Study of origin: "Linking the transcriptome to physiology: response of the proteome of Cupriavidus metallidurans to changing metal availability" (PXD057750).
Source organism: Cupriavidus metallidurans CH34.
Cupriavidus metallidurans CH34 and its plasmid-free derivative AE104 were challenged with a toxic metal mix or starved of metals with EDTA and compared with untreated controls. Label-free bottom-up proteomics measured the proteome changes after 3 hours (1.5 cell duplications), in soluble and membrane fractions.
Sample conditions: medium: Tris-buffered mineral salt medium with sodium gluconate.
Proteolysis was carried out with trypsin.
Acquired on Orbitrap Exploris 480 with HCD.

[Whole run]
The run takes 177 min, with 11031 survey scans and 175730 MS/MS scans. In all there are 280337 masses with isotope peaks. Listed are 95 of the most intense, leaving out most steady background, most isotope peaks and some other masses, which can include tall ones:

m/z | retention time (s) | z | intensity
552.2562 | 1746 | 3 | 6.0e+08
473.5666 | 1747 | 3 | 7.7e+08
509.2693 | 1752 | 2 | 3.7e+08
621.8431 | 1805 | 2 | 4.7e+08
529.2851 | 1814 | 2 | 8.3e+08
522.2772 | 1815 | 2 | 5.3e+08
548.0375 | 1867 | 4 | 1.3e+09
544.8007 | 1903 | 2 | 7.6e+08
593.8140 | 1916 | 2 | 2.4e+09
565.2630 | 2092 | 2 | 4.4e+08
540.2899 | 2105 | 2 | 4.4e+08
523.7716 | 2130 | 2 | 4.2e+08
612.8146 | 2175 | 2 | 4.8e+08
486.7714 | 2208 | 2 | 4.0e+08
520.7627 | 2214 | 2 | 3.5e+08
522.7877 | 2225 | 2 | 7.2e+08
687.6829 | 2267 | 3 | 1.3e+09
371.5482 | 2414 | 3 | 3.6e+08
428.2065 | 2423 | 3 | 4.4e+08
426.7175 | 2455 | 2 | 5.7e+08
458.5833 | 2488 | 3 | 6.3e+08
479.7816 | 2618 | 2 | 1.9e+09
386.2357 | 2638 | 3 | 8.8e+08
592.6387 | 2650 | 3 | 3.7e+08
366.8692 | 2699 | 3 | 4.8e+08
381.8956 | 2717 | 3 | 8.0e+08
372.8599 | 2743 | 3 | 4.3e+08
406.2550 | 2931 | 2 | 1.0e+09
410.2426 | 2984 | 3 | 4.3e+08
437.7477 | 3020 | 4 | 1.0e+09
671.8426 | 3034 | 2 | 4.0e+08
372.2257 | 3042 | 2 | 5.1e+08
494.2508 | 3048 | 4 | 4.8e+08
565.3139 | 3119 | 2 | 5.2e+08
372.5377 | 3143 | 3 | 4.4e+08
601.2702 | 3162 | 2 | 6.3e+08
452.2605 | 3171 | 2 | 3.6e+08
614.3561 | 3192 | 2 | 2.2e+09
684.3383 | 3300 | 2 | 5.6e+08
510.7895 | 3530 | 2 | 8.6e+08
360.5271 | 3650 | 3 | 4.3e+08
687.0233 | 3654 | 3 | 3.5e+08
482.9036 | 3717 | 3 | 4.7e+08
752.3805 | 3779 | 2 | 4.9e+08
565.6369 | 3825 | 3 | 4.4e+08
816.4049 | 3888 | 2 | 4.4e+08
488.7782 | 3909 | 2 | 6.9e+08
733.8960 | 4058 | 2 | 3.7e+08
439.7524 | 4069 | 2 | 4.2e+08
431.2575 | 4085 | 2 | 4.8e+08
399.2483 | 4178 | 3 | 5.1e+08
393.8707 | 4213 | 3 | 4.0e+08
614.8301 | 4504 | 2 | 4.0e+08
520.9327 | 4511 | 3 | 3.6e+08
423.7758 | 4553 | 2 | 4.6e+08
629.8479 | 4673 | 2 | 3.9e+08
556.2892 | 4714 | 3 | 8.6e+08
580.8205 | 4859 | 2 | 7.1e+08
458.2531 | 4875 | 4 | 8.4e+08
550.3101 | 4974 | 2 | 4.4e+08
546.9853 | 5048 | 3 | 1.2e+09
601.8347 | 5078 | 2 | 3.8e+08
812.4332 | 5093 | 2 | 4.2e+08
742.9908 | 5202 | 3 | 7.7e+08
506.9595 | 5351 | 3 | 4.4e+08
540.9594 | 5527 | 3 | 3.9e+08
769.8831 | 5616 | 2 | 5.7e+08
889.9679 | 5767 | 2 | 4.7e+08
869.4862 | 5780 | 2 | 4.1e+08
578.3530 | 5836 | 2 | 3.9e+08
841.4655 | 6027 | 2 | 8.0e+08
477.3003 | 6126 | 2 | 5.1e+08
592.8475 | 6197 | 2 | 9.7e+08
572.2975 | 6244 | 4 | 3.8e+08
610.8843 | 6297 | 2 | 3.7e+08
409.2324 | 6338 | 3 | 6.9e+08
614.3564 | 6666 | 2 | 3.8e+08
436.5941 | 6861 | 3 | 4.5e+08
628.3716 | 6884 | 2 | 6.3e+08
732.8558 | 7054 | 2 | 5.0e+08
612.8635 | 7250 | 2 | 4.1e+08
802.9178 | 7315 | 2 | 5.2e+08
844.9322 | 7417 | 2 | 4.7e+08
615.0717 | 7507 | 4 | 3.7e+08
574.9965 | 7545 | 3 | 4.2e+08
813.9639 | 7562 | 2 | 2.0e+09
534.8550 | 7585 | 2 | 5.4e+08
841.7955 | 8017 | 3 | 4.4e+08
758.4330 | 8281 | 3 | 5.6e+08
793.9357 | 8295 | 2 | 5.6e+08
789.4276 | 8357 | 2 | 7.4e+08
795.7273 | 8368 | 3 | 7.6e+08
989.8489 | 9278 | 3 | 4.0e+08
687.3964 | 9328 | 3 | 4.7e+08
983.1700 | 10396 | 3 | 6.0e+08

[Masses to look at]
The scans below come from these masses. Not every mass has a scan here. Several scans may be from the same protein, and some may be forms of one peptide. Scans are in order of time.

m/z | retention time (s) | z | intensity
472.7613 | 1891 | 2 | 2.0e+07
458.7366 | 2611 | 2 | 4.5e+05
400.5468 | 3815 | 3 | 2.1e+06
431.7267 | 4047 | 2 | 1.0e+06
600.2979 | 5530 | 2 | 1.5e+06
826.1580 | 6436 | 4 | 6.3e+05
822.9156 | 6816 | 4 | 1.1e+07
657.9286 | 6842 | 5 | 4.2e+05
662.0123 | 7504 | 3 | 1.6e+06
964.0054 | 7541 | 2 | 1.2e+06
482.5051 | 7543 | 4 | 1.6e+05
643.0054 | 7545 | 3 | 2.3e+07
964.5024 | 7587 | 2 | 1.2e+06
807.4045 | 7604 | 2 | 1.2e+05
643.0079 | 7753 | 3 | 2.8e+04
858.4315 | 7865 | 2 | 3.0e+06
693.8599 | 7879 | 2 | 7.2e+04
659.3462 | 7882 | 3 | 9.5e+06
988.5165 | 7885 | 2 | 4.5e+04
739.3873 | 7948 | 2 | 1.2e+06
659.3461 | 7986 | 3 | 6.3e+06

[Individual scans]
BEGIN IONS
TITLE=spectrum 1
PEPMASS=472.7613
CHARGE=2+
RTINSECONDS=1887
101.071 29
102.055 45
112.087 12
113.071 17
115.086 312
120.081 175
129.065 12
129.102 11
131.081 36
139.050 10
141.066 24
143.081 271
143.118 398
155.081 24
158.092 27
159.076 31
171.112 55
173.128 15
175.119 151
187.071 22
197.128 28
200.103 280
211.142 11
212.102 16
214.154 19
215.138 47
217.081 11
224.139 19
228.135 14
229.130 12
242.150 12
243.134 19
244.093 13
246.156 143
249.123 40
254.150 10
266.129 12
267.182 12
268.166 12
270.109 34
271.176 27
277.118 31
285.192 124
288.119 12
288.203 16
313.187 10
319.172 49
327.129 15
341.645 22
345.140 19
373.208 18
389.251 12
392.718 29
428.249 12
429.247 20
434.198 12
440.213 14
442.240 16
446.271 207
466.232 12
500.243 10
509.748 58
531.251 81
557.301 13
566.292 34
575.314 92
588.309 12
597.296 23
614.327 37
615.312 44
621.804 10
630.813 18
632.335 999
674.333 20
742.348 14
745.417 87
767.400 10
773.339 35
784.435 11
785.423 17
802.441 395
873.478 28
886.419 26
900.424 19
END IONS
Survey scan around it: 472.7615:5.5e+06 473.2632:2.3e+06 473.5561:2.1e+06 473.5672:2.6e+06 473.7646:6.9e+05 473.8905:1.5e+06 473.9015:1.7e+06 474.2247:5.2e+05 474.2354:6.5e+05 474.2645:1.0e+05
Fragment ions:
y1: 175.119
y2: 288.203
y3: 389.251
y4: 446.271
y5: 575.314
y6: 632.335
y7: 745.417
y8: 802.441
y9: 873.478
b2: 143.081
b3: 200.103
b4: 313.187
y1-NH3: 158.092
y2-NH3: 271.176
y4-NH3: 429.247
y5-H2O: 557.301
y6-H2O: 614.327
y6-NH3: 615.312
y8-H2O: 784.435
y8-H2O^2: 392.718
a2: 115.086
a4: 285.192
int AG-CO: 101.071
int AG: 129.065
int GT-CO: 131.081
int GT-H2O: 141.066
int GI-CO: 143.118
int GT: 159.076
int GI: 171.112
int GE: 187.071
int TI-H2O: 197.128
int TI: 215.138
int GIG: 228.135
int AGI: 242.150
int GEG: 244.093
int EGT-H2O: 270.109
int EGT: 288.119
int GEGT: 345.140
immonium E: 102.055
immonium R-NH3: 112.087
Top hit: AAGIGEGTIR (secure, 99%)
Source protein: O-Acetylhomoserine sulfhydrylase (metY, Q1LPA6)

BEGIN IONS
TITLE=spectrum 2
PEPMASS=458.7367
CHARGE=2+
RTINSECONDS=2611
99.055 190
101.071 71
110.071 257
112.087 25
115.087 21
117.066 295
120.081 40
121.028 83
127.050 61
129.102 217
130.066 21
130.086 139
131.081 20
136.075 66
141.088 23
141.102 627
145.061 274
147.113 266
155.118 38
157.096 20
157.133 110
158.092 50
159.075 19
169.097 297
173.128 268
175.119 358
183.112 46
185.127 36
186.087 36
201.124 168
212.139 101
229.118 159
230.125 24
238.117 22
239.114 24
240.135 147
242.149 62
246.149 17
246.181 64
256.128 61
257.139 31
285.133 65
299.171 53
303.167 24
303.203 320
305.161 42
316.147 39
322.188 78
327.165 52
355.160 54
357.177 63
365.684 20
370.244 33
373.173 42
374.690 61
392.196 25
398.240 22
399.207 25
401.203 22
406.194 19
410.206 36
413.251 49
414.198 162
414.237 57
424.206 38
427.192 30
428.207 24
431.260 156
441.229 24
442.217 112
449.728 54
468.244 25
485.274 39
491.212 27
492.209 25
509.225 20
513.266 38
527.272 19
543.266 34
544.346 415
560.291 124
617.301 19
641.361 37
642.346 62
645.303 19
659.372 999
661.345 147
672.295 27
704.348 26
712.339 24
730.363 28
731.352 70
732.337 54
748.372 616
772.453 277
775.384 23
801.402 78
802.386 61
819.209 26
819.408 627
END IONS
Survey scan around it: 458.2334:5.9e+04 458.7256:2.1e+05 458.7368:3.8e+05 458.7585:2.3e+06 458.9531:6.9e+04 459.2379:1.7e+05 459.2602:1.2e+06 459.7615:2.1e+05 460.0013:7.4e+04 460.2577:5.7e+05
Fragment ions:
y1: 175.119
y2: 322.188
y4: 560.291
y5: 661.345
y6: 748.372
y6^2: 374.690
y7: 819.408
y7^2: 410.206
b2: 169.097
b3: 256.128
b4: 357.177
y1-NH3: 158.092
y2-NH3: 305.161
y3-NH3: 442.217
y4-NH3: 543.266
y6-H2O: 730.363
y6-NH3: 731.352
y6-H2O^2: 365.684
y7-H2O: 801.402
y7-NH3: 802.386
y7-H2O^2: 401.203
b3-H2O: 238.117
a2: 141.102
precursor-H2O^2: 449.728
int STTH: 427.192
immonium H: 110.071
immonium R-NH3: 112.087
immonium F: 120.081
Top hit: PASTTHFR (secure, 99%)
Source protein: O-Acetylhomoserine sulfhydrylase (metY, Q1LPA6)

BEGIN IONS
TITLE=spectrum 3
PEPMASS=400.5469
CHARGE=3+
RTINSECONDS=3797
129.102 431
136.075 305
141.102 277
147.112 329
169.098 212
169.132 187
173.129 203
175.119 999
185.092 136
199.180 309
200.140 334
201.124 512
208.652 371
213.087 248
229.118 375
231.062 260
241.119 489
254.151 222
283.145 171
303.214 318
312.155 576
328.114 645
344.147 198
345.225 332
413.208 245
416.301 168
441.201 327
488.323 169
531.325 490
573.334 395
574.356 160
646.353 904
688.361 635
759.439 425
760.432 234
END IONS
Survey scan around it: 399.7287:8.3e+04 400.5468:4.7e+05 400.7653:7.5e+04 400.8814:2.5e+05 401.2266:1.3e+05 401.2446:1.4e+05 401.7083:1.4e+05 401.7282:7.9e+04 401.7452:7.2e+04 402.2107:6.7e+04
Fragment ions:
y1: 175.119
y2: 303.214
y3: 416.301
y3^2: 208.652
y4: 531.325
y5: 646.353
y6: 759.439
b2: 213.087
b3: 328.114
b4: 441.201
y3-NH3^2: 200.140
a2: 185.092
int DL-CO: 201.124
int DL: 229.118
int DD: 231.062
int DDL: 344.147
Top hit: PDDLIDDLKR (secure, 99%)
Source protein: O-Acetylhomoserine sulfhydrylase (metY, Q1LPA6)

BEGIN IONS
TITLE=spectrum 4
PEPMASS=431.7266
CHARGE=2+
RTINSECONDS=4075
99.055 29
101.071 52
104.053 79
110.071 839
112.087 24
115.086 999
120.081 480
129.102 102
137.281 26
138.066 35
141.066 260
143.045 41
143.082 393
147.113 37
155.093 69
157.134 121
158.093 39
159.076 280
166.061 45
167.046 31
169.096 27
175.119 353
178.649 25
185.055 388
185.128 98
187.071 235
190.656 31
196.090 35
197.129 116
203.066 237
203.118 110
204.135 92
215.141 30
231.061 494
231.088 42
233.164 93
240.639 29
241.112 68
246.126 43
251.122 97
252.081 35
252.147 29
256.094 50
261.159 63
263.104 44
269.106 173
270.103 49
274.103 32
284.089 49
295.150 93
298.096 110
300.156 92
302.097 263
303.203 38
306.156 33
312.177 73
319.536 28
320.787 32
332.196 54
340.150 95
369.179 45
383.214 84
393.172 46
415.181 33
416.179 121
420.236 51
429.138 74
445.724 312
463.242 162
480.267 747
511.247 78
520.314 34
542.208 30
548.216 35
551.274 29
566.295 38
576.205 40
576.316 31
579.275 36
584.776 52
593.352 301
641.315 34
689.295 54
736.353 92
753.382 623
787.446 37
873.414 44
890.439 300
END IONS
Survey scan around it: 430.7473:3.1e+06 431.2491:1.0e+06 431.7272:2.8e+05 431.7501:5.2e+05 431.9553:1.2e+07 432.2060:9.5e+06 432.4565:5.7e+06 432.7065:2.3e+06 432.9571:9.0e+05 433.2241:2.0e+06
Fragment ions: -
Top hit: unknown
Seems to contain ions of: AADDALFMHC[Carbamidomethyl]LPAHR [z=4] - b2 143.082, y1 175.119, y2 312.177, y3 383.214, y4 480.267, y5 593.352, y6 753.382, y7 890.439

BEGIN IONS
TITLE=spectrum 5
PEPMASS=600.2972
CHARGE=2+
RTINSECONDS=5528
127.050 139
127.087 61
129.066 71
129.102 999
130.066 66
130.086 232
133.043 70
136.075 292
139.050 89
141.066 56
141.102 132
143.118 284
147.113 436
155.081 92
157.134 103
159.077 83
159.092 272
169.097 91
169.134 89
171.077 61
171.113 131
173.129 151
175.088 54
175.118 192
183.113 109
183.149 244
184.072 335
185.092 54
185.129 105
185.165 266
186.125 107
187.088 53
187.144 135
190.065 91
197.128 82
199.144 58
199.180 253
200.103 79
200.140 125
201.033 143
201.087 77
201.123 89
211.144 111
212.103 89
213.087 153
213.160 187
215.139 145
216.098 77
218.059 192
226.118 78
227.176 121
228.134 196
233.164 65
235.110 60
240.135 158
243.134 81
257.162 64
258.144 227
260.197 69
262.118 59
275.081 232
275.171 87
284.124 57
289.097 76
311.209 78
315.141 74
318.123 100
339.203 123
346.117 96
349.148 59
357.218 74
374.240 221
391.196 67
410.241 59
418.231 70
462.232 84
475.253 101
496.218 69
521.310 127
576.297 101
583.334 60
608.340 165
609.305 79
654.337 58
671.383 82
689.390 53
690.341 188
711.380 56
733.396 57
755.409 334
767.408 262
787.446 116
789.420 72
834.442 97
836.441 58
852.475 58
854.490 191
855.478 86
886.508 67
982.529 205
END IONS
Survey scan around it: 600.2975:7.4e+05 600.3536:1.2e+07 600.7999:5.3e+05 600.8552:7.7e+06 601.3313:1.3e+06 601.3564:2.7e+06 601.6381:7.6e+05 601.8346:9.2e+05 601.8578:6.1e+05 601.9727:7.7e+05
Fragment ions:
y1: 147.113
y2: 260.197
y3: 374.240
y4: 521.310
y5: 608.340
y6: 755.409
y9: 982.529
b2: 218.059
b3: 275.081
b4: 346.117
y1-H2O: 129.102
y1-NH3: 130.086
y3-NH3: 357.218
a2: 190.065
a4: 318.123
int GAV: 228.134
int C[Carbamidomethyl]GA: 289.097
int SFNL: 462.232
int FSFN: 496.218
immonium C(cam): 133.043
Top hit: GC[Carbamidomethyl]GAVFSFNLK (secure, 99%)
Source protein: O-Acetylhomoserine sulfhydrylase (metY, Q1LPA6)
Probably co-isolated: ILKGEKPGAIASQTSDNLELFVNTGAAEK [z=5] - b2 227.176, y4 418.231, y5 475.253, y6 576.297, y7 690.341

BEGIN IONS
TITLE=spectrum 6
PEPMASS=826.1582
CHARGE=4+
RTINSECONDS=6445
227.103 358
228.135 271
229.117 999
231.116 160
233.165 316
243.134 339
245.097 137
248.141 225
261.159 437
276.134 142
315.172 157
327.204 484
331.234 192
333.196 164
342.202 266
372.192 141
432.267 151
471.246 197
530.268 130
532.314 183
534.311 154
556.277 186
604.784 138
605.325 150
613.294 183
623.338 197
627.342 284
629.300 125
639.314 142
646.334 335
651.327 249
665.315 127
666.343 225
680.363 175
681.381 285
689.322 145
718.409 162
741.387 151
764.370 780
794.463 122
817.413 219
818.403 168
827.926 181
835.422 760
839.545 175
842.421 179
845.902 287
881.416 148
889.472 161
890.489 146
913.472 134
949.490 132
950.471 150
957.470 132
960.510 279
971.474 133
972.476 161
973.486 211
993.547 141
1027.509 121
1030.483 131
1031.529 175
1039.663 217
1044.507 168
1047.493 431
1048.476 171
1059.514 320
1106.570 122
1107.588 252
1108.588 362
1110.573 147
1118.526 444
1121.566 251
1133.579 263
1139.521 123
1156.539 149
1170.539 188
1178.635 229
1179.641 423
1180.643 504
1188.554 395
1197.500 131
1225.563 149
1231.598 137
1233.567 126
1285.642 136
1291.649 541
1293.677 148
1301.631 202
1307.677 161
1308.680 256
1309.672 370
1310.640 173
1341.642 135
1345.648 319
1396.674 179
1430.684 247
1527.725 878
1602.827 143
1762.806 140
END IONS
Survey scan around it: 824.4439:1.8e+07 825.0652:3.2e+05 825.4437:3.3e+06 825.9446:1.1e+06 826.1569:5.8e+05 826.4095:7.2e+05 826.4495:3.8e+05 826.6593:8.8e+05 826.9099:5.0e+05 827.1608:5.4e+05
Fragment ions:
y3: 331.234
y5: 623.338
y7: 835.422
y8: 972.476
y9: 1059.514
y9^2: 530.268
y10: 1188.554
y11: 1301.631
y11^2: 651.327
y12: 1430.684
y13: 1527.725
y13^2: 764.370
y14^2: 845.902
y15^2: 881.416
b3: 327.204
y5-H2O: 605.325
y7-H2O: 817.413
y7-NH3: 818.403
y10-H2O: 1170.539
y18-NH3^2: 1030.483
Top hit: VVQFLASHPM[Oxidation]VESVAYPELESHPDYELAK (probable, 90%)
Source protein: O-Acetylhomoserine sulfhydrylase (metY, Q1LPA6)

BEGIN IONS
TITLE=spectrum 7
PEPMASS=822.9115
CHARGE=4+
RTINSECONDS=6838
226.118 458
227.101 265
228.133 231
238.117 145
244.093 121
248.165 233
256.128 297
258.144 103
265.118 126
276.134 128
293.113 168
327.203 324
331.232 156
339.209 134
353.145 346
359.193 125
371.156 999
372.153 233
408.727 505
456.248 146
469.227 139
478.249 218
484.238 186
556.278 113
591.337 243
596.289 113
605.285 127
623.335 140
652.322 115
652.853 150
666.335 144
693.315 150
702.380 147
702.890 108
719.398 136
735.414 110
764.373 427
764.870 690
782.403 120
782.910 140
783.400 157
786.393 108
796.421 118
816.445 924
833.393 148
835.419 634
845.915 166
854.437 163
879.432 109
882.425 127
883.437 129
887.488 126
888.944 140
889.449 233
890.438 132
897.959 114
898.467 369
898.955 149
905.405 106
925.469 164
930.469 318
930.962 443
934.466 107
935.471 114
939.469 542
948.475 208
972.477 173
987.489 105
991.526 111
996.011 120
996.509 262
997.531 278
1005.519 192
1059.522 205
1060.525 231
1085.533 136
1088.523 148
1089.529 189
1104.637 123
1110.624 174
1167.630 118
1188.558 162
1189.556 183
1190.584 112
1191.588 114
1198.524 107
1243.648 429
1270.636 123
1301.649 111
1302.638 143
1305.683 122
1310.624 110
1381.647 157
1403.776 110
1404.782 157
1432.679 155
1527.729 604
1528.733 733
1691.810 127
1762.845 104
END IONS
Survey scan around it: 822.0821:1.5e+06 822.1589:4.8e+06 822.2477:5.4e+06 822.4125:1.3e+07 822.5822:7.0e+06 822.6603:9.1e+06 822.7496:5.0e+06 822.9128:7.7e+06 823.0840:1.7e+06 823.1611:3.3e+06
Fragment ions:
y3: 331.232
y5: 623.335
y7: 835.419
y8: 972.477
y9: 1059.522
y10: 1188.558
y11: 1301.649
y13: 1527.729
y13^2: 764.373
y14^2: 845.915
y16^2: 930.962
y19^2: 1088.523
b3: 327.203
y13^2 iso1: 764.870
y9 iso1: 1060.525
y10 iso1: 1189.556
y13 iso1: 1528.733
Top hit: VVQFLASHPMVESVAYPELESHPDYELAK at M+3 (probable, 90%)
Source protein: O-Acetylhomoserine sulfhydrylase (metY, Q1LPA6)

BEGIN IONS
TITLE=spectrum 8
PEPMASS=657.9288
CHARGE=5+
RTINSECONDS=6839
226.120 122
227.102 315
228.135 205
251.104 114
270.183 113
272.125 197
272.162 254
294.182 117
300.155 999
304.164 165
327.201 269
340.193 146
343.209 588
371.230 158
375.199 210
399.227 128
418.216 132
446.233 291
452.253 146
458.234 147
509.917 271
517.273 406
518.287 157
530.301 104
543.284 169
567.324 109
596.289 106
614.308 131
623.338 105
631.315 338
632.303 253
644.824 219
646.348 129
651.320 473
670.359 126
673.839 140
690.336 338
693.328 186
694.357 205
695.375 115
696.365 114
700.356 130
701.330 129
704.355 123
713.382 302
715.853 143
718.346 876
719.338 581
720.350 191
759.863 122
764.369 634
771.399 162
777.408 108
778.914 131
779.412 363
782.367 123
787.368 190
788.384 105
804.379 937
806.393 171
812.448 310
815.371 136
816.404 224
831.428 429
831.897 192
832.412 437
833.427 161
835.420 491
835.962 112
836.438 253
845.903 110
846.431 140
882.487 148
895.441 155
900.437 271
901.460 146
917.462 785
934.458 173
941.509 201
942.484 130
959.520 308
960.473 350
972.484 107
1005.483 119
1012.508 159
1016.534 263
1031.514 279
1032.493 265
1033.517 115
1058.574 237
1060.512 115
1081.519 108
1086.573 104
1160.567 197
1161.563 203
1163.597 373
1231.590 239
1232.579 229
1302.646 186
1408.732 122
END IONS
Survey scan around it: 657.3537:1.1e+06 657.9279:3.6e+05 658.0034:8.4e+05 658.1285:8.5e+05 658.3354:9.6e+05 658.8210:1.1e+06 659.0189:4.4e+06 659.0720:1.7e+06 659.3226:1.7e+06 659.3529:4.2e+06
Against scan 6, the neutral mass is about 16.00 Da lighter. The peaks in common include that scan's b3, y5, y7, y8, y11^2, y13^2 and y14^2.
Fragment ions:
y5: 623.338
y7: 835.420
y7^2: 418.216
y8: 972.484
y11^2: 651.320
y12^2: 715.853
y13^2: 764.369
y13^3: 509.917
y14^2: 845.903
y24^3: 900.437
b3: 327.201
b8: 882.487
y6-H2O: 720.350
b13-H2O^2: 704.355
Top hit: VVQFLASHPMVESVAYPELESHPDYELAK (probable, 90%)
Source protein: O-Acetylhomoserine sulfhydrylase (metY, Q1LPA6)
Probably co-isolated: GELVSAIAAEAELSNAAAER [z=3] - b3 300.155, y2 304.164, y3 375.199, b4 399.227, y4 446.233, y5 517.273, y6 631.315, y7 718.346, b9 812.448, y8 831.428, y9 960.473, y10 1031.514, y12 1231.590

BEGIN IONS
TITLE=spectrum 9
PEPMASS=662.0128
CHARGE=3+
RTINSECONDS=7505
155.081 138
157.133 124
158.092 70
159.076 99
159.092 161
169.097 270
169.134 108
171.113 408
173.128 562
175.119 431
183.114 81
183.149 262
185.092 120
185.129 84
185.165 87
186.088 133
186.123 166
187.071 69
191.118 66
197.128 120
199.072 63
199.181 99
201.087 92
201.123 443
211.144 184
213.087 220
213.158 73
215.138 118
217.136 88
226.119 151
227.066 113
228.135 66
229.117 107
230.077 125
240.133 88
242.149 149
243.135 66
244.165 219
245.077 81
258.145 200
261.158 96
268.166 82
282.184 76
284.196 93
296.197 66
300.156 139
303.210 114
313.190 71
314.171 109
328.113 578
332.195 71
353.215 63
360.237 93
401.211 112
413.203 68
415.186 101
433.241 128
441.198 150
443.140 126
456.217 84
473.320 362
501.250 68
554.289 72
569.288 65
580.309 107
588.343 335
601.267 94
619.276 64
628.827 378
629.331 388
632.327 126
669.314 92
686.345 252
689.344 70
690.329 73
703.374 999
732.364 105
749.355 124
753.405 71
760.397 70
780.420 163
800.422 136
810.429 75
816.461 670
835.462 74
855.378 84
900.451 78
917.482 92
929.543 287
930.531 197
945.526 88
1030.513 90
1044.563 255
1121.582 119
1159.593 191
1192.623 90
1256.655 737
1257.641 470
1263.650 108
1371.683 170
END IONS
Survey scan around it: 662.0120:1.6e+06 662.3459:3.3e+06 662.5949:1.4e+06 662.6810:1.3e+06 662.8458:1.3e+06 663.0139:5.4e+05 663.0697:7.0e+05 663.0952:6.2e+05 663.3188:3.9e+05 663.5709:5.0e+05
Fragment ions:
y1: 175.119
y2: 360.237
y3: 473.320
y4: 588.343
y5: 703.374
y6: 816.461
y7: 929.543
y8: 1044.563
y9: 1159.593
y9^2: 580.309
y10: 1256.655
y10^2: 628.827
y11: 1371.683
y11^2: 686.345
b2: 201.123
y1-NH3: 158.092
b2-H2O: 183.114
b3-H2O: 296.197
b4-H2O: 353.215
b12-H2O: 1263.650
a2: 173.128
int SIG-H2O: 240.133
int SIG: 258.145
int IGL: 284.196
int GLE: 300.156
int DPD: 328.113
int GLED: 415.186
int PDDL: 441.198
int DPDD: 443.140
int PDDLID: 669.314
y10^2 iso1: 629.331
Top hit: LSIGLEDPDDLIDDLK[Carbamidomethyl]R (favoured, 75%)
Source protein: O-Acetylhomoserine sulfhydrylase (metY, Q1LPA6), if the peptide is right

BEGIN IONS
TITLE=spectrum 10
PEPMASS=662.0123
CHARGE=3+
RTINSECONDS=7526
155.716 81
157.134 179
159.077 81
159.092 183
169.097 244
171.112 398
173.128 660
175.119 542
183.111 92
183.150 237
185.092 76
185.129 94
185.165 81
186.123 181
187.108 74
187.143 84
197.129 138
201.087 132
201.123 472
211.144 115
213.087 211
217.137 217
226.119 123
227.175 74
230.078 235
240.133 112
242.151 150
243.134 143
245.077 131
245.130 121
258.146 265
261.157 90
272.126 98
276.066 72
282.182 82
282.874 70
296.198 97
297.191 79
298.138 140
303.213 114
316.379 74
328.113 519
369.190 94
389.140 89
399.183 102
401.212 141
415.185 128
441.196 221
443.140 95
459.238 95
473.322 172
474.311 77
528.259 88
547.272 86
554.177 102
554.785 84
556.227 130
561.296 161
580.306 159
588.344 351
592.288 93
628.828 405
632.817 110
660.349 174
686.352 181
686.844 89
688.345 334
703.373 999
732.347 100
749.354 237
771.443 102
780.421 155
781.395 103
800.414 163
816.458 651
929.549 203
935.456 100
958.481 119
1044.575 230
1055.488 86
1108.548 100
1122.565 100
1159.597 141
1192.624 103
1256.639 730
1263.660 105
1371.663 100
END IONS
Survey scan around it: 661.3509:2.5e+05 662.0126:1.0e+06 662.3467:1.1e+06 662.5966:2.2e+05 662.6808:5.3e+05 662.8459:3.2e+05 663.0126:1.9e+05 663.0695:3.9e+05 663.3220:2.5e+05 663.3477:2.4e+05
Fragment ions:
y1: 175.119
y3: 473.322
y4: 588.344
y5: 703.373
y6: 816.458
y7: 929.549
y8: 1044.575
y9: 1159.597
y9^2: 580.306
y10: 1256.639
y10^2: 628.828
y11: 1371.663
y11^2: 686.352
b2: 201.123
b10: 1055.488
b2-H2O: 183.111
b3-H2O: 296.198
b12-H2O: 1263.660
a2: 173.128
int IG: 171.112
int DP-CO: 185.092
int DP: 213.087
int LI: 227.175
int SIG-H2O: 240.133
int LE: 243.134
int ED: 245.077
int SIG: 258.146
int DPD: 328.113
int GLED: 415.185
int PDDL: 441.196
int DPDD: 443.140
Top hit: LSIGLEDPDDLIDDLK[Carbamidomethyl]R (uncertain, 60%)
Source protein: O-Acetylhomoserine sulfhydrylase (metY, Q1LPA6), if the peptide is right

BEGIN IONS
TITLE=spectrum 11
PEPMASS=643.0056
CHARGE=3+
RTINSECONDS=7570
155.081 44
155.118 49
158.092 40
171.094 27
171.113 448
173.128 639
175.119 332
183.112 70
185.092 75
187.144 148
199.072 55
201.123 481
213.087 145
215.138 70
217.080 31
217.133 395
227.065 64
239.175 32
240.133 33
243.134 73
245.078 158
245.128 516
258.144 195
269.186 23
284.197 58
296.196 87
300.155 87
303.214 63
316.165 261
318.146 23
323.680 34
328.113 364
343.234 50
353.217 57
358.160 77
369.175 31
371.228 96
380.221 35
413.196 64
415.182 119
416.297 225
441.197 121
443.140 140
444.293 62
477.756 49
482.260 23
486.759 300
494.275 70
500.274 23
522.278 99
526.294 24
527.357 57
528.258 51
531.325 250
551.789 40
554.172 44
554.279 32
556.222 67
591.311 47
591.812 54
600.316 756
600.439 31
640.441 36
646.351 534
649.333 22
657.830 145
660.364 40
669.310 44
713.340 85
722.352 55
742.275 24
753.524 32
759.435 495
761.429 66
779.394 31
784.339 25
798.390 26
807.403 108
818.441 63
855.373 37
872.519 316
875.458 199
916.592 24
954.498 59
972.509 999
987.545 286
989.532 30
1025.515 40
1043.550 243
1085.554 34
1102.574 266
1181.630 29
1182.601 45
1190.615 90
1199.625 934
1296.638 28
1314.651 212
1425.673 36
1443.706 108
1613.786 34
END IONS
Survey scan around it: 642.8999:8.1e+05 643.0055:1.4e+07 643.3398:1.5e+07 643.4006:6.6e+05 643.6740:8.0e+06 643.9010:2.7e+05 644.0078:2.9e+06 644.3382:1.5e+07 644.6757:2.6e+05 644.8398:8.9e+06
Compared with scan 3, this peptide measures about 727.38 Da heavier. Recurring here: scan 3's y1, y2, y3, y4, y5 and y6.
Fragment ions:
y1: 175.119
y2: 303.214
y3: 416.297
y4: 531.325
y5: 646.351
y5^2: 323.680
y6: 759.435
y6^2: 380.221
y7: 872.519
y8: 987.545
y8^2: 494.275
y9: 1102.574
y9^2: 551.789
y10: 1199.625
y10^2: 600.316
y11: 1314.651
y11^2: 657.830
y12: 1443.706
y12^2: 722.352
y14: 1613.786
y14^2: 807.403
b2: 201.123
b4: 371.228
y1-NH3: 158.092
y9-NH3: 1085.554
y10-NH3: 1182.601
y10-H2O^2: 591.311
y11-H2O: 1296.638
y12-H2O: 1425.673
y12-H2O^2: 713.340
b2-H2O: 183.112
b3-H2O: 296.196
b4-H2O: 353.217
a2: 173.128
a4: 343.234
int IG: 171.113
int DP-CO: 185.092
int DP: 213.087
int LE-CO: 215.138
int ED-CO: 217.080
int ED-H2O: 227.065
int SIG-H2O: 240.133
int LE: 243.134
int ED: 245.078
int SIG: 258.144
int IGL: 284.197
int GLE: 300.155
int DPD: 328.113
int LED: 358.160
int GLED: 415.182
int PDDL: 441.197
int DPDD: 443.140
int PDDLI: 554.279
int PDDLID: 669.310
y10-H2O^2 iso1: 591.812
Top hit: LSIGLEDPDDLIDDLKR (secure, 99%)
Source protein: O-Acetylhomoserine sulfhydrylase (metY, Q1LPA6)

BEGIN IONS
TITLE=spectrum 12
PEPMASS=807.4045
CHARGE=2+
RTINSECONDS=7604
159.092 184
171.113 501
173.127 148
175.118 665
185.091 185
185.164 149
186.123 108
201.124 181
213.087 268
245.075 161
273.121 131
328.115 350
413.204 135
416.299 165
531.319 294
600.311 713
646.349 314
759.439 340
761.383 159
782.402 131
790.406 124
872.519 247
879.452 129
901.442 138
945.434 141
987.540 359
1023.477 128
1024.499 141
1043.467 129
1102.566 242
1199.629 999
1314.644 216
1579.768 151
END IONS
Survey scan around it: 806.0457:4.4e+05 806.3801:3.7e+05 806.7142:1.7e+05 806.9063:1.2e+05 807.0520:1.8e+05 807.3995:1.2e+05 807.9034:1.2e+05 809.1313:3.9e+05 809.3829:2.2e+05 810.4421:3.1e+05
Compared with scan 11, this peptide measures about 313.20 Da lighter. Shared peaks include scan 11's y5, y6, y7, y8, y9, y10, y10^2 and y11.
Fragment ions:
y1: 175.118
y3: 416.299
y4: 531.319
y5: 646.349
y6: 759.439
y7: 872.519
y8: 987.540
y9: 1102.566
y10: 1199.629
y10^2: 600.311
y11: 1314.644
b2: 171.113
int DP-CO: 185.091
int DP: 213.087
int ED: 245.075
int DPD: 328.115
Top hit: GLEDPDDLIDDLKR (secure, 99%)
Source protein: O-Acetylhomoserine sulfhydrylase (metY, Q1LPA6)

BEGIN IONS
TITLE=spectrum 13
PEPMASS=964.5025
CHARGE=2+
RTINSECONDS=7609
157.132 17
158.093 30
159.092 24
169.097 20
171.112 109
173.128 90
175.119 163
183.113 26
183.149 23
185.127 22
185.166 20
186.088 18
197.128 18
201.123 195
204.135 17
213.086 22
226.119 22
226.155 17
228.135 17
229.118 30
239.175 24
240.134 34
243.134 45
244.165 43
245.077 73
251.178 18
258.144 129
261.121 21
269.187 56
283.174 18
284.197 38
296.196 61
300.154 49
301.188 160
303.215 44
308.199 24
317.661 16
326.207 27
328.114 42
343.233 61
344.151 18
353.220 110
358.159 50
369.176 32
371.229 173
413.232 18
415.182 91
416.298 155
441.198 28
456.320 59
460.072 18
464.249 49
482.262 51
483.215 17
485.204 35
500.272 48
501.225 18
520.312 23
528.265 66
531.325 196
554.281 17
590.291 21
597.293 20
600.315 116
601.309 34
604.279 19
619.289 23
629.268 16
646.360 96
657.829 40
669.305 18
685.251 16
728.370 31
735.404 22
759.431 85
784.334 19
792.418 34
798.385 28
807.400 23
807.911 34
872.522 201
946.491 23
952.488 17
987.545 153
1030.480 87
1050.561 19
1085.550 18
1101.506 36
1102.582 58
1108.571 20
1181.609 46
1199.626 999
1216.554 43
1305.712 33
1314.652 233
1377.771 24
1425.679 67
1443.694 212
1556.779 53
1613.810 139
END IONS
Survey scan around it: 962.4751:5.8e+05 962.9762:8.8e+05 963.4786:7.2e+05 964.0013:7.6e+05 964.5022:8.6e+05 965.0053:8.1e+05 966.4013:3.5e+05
Fragment ions:
y1: 175.119
y2: 303.215
y3: 416.298
y4: 531.325
y6: 759.431
y7: 872.522
y8: 987.545
y9: 1102.582
y10: 1199.626
y10^2: 600.315
y11: 1314.652
y11^2: 657.829
y12: 1443.694
y13: 1556.779
y14: 1613.810
y14^2: 807.400
b2: 201.123
b4: 371.229
y1-NH3: 158.093
y9-NH3: 1085.550
y10-H2O: 1181.609
y12-H2O: 1425.679
b2-H2O: 183.113
b3-H2O: 296.196
b4-H2O: 353.220
a2: 173.128
a4: 343.233
int IG: 171.112
int DP: 213.086
int DL: 229.118
int SIG-H2O: 240.134
int LE: 243.134
int ED: 245.077
int SIG: 258.144
int IGL: 284.197
int GLE: 300.154
int DPD: 328.114
int LED: 358.159
int GLED: 415.182
int PDDL: 441.198
int PDDLI: 554.281
int PDDLID: 669.305
Top hit: LSIGLEDPDDLIDDLKR at M+1 (secure, 99%)
Source protein: O-Acetylhomoserine sulfhydrylase (metY, Q1LPA6)

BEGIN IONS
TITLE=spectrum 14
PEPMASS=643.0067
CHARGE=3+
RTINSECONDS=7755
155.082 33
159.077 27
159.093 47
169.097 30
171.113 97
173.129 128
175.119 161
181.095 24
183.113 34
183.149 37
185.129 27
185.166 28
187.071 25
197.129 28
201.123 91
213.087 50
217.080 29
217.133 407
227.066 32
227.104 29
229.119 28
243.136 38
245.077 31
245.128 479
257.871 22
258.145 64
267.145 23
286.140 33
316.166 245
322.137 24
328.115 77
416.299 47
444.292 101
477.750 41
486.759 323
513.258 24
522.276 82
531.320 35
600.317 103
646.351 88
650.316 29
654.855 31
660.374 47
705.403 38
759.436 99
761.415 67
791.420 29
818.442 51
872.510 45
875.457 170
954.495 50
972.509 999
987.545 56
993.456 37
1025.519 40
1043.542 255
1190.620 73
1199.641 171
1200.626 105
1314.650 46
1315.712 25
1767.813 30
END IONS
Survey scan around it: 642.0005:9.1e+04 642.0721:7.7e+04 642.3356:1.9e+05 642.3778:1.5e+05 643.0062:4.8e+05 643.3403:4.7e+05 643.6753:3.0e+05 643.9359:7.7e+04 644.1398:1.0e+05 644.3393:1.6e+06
Same precursor as scan 11, but 3 min later. Recurring here: scan 11's y1, y3, y4, y5, y6, y8, y10^2 and y11.
Fragment ions:
y1: 175.119
y3: 416.299
y4: 531.320
y5: 646.351
y6: 759.436
y8: 987.545
y10^2: 600.317
y11: 1314.650
b2: 201.123
b2-H2O: 183.113
a2: 173.129
Top hit: LSIGLEDPDDLIDDLKR (secure, 99%)
Source protein: O-Acetylhomoserine sulfhydrylase (metY, Q1LPA6)

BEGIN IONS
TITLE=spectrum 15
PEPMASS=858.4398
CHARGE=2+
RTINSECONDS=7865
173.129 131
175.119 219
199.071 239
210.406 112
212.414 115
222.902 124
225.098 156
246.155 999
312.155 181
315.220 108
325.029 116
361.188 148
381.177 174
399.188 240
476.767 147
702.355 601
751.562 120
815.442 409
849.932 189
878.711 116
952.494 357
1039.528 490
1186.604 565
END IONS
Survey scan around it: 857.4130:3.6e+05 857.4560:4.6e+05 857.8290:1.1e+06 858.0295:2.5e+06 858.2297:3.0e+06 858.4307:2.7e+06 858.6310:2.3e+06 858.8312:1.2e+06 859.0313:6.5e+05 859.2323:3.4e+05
Fragment ions:
y1: 175.119
y2: 246.155
y3: 361.188
y7: 702.355
y8: 815.442
y9: 952.494
y10: 1039.528
y11: 1186.604
b2-H2O: 199.071
b3-H2O: 312.155
b4-H2O: 399.188
precursor-NH3^2: 849.932
int SH: 225.098
Top hit: ESLSLFSHLANVGDAR (secure, 99%)
Source protein: O-Acetylhomoserine sulfhydrylase (metY, Q1LPA6)

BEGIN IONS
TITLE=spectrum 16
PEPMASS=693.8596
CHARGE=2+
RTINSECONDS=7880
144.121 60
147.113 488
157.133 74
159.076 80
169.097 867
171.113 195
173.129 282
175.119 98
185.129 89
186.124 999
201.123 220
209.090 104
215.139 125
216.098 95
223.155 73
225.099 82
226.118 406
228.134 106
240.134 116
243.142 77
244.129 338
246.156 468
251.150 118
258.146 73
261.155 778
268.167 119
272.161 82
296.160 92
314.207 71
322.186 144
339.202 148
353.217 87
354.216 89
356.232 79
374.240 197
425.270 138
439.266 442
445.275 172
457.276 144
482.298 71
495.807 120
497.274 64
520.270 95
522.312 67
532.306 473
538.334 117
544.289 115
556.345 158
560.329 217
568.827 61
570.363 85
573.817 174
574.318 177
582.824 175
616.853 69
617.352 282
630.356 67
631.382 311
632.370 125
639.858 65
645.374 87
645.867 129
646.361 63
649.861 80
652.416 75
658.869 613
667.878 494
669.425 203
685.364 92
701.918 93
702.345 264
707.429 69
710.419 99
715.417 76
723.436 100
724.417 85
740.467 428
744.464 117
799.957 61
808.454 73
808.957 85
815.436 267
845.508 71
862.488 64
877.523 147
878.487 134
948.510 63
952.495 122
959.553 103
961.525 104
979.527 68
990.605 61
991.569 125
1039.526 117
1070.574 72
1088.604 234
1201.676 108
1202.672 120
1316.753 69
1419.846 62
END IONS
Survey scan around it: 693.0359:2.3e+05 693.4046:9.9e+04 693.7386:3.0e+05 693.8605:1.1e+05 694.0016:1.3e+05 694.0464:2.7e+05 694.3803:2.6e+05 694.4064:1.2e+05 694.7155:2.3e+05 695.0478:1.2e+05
Compared with scan 15, this peptide measures about 329.16 Da lighter. Shared peaks include scan 15's y1, y2, y8, y9 and y10.
Fragment ions:
y1: 175.119
y2: 246.156
y8: 815.436
y9: 952.495
y10: 1039.526
y10^2: 520.270
b2: 201.123
b6: 685.364
a2: 173.129
Top hit: SLFSHLANVGDAR (probable, 85%)
Source protein: O-Acetylhomoserine sulfhydrylase (metY, Q1LPA6)

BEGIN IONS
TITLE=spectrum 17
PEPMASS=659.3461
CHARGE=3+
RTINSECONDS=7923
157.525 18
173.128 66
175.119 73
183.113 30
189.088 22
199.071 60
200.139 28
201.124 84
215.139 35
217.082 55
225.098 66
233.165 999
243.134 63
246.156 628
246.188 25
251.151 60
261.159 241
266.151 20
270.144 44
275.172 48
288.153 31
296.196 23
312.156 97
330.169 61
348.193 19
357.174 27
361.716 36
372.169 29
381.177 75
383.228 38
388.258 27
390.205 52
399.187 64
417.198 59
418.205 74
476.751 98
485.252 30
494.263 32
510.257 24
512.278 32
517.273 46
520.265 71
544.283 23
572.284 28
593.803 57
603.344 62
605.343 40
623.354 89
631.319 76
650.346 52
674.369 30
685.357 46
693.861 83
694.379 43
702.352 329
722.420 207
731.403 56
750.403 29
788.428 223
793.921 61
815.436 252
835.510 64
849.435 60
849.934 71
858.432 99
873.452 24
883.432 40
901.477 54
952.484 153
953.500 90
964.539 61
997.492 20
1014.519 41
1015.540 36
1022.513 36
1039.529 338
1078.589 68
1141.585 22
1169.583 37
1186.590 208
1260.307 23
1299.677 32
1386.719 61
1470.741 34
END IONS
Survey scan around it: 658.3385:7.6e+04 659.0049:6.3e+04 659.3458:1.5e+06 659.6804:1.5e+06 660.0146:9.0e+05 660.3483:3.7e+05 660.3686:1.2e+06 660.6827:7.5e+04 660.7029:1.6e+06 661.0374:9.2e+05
Relative to scan 15, this peptide measures about 260.15 Da heavier. The peaks in common include scan 15's y1, y2, y7, y8, y9, y10 and y11.
Fragment ions:
y1: 175.119
y2: 246.156
y4: 418.205
y5: 517.273
y6: 631.319
y7: 702.352
y8: 815.436
y9: 952.484
y9^2: 476.751
y10: 1039.529
y10^2: 520.265
y11: 1186.590
y11^2: 593.803
y12: 1299.677
y12^2: 650.346
y13: 1386.719
y13^2: 693.861
y14^2: 750.403
y15^2: 793.921
y16^2: 858.432
b2: 261.159
b3: 390.205
y10-NH3: 1022.513
y11-NH3: 1169.583
y13-NH3^2: 685.357
y16-H2O^2: 849.435
y16-NH3^2: 849.934
a2: 233.165
int SL-CO: 173.128
int SL-H2O: 183.113
int ES-CO: 189.088
int ES-H2O: 199.071
int SL: 201.124
int IE-CO: 215.139
int ES: 217.082
int SH: 225.098
int IE: 243.134
int HL: 251.151
int SLS-H2O: 270.144
int SLS: 288.153
int IES-H2O: 312.156
int IES: 330.169
int SLF: 348.193
int FSH: 372.169
int ESLS: 417.198
int LFSH: 485.252
Top hit: FIESLSLFSHLANVGDAR (secure, 99%)
Source protein: O-Acetylhomoserine sulfhydrylase (metY, Q1LPA6)

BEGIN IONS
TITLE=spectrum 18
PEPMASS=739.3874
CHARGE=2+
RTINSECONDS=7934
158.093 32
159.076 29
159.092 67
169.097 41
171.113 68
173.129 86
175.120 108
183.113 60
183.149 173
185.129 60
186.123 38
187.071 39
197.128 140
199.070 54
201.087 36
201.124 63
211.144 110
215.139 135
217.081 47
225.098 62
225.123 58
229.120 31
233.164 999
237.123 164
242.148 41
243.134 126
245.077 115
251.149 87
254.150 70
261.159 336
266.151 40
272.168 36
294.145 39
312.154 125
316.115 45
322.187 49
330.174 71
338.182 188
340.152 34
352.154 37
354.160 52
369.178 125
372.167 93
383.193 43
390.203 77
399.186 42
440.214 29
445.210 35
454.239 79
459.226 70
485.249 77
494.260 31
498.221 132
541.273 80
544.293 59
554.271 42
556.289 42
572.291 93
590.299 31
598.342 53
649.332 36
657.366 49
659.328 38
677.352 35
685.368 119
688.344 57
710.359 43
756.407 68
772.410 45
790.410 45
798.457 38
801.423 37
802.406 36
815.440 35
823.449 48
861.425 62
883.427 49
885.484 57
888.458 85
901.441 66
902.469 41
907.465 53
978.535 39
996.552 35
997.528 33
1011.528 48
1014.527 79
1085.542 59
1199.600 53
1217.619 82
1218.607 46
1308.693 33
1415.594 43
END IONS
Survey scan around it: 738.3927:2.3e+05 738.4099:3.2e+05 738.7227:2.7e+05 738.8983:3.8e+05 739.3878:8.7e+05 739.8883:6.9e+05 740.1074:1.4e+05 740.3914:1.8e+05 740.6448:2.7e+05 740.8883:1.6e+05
Compared with scan 17, this peptide measures about 498.26 Da lighter. Shared peaks include scan 17's b2 and b3. Moved by the same mass: scan 17's y9 to 454.239 (y4 here), y10 to 541.273 (y5 here), y11 to 688.344 (y6 here), y12 to 801.423 (y7 here), y13 to 888.458 (y8 here).
Fragment ions:
y4: 454.239
y5: 541.273
y6: 688.344
y7: 801.423
y8: 888.458
y11: 1217.619
b2: 261.159
b3: 390.203
b6: 677.352
y2-NH3: 187.071
y11-H2O: 1199.600
b4-H2O: 459.226
b10-H2O^2: 572.291
a2: 233.164
int HLA: 322.187
int SHL: 338.182
int FSH: 372.167
int LFSH: 485.249
Top hit: FIESLSLFSHLAN (secure, 99%)
Source protein: O-Acetylhomoserine sulfhydrylase (metY, Q1LPA6)

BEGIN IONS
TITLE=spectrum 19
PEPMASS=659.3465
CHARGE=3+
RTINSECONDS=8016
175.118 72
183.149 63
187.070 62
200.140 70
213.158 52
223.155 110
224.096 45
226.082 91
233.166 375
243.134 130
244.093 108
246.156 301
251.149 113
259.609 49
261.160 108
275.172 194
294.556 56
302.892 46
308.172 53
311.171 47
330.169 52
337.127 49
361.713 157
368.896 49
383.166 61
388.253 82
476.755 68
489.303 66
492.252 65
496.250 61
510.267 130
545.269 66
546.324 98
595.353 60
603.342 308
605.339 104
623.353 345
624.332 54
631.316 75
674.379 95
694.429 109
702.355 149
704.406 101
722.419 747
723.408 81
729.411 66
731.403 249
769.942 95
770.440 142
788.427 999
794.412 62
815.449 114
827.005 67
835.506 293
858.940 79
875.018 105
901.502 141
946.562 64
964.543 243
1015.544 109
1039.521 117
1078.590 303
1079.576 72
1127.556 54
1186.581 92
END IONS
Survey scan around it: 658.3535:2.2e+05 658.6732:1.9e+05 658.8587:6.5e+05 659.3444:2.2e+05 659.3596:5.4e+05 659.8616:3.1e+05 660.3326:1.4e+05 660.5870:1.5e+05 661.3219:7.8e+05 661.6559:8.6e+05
The same precursor as scan 17, but 2 min later. Shared peaks include scan 17's y1, y2, y6, y7, y8, y9^2, y10 and y11.
Fragment ions:
y1: 175.118
y2: 246.156
y6: 631.316
y7: 702.355
y8: 815.449
y9^2: 476.755
y10: 1039.521
y11: 1186.581
b2: 261.160
a2: 233.166
Top hit: FIESLSLFSHLANVGDAR (secure, 99%)
Source protein: O-Acetylhomoserine sulfhydrylase (metY, Q1LPA6)

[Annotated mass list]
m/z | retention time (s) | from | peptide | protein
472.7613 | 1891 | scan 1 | AAGIGEGTIR | metY
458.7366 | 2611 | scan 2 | PASTTHFR | metY
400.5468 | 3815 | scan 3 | PDDLIDDLKR | metY
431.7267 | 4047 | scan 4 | not assigned | -
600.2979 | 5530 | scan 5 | GC[Carbamidomethyl]GAVFSFNLK | metY
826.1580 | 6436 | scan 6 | VVQFLASHPM[Oxidation]VESVAYPELESHPDYELAK | metY
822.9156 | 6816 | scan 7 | VVQFLASHPMVESVAYPELESHPDYELAK at M+3 | metY
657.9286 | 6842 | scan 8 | VVQFLASHPMVESVAYPELESHPDYELAK | metY
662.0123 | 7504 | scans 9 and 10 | LSIGLEDPDDLIDDLK[Carbamidomethyl]R (uncertain) | metY, if the peptide is right
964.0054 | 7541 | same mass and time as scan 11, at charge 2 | LSIGLEDPDDLIDDLKR | metY
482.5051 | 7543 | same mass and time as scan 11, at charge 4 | LSIGLEDPDDLIDDLKR | metY
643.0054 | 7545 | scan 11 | LSIGLEDPDDLIDDLKR | metY
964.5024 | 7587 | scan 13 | LSIGLEDPDDLIDDLKR at M+1 | metY
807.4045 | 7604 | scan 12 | GLEDPDDLIDDLKR | metY
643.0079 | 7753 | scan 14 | LSIGLEDPDDLIDDLKR | metY
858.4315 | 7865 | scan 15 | ESLSLFSHLANVGDAR | metY
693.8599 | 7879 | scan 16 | SLFSHLANVGDAR | metY
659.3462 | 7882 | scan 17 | FIESLSLFSHLANVGDAR | metY
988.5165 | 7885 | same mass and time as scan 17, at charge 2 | FIESLSLFSHLANVGDAR | metY
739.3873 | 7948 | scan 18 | FIESLSLFSHLAN | metY
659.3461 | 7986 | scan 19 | FIESLSLFSHLANVGDAR | metY

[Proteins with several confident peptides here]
- Scans 1, 2, 3, 5, 6, 7, 8, 11, 12, 13, 14, 15, 16, 17, 18 and 19: 11 peptides of O-Acetylhomoserine sulfhydrylase (metY, Q1LPA6). These scans cover residues 320-348, 354-364, 373-390, 396-403 and 411-437 of its 450 residues. Scans 9 and 10 may belong here too.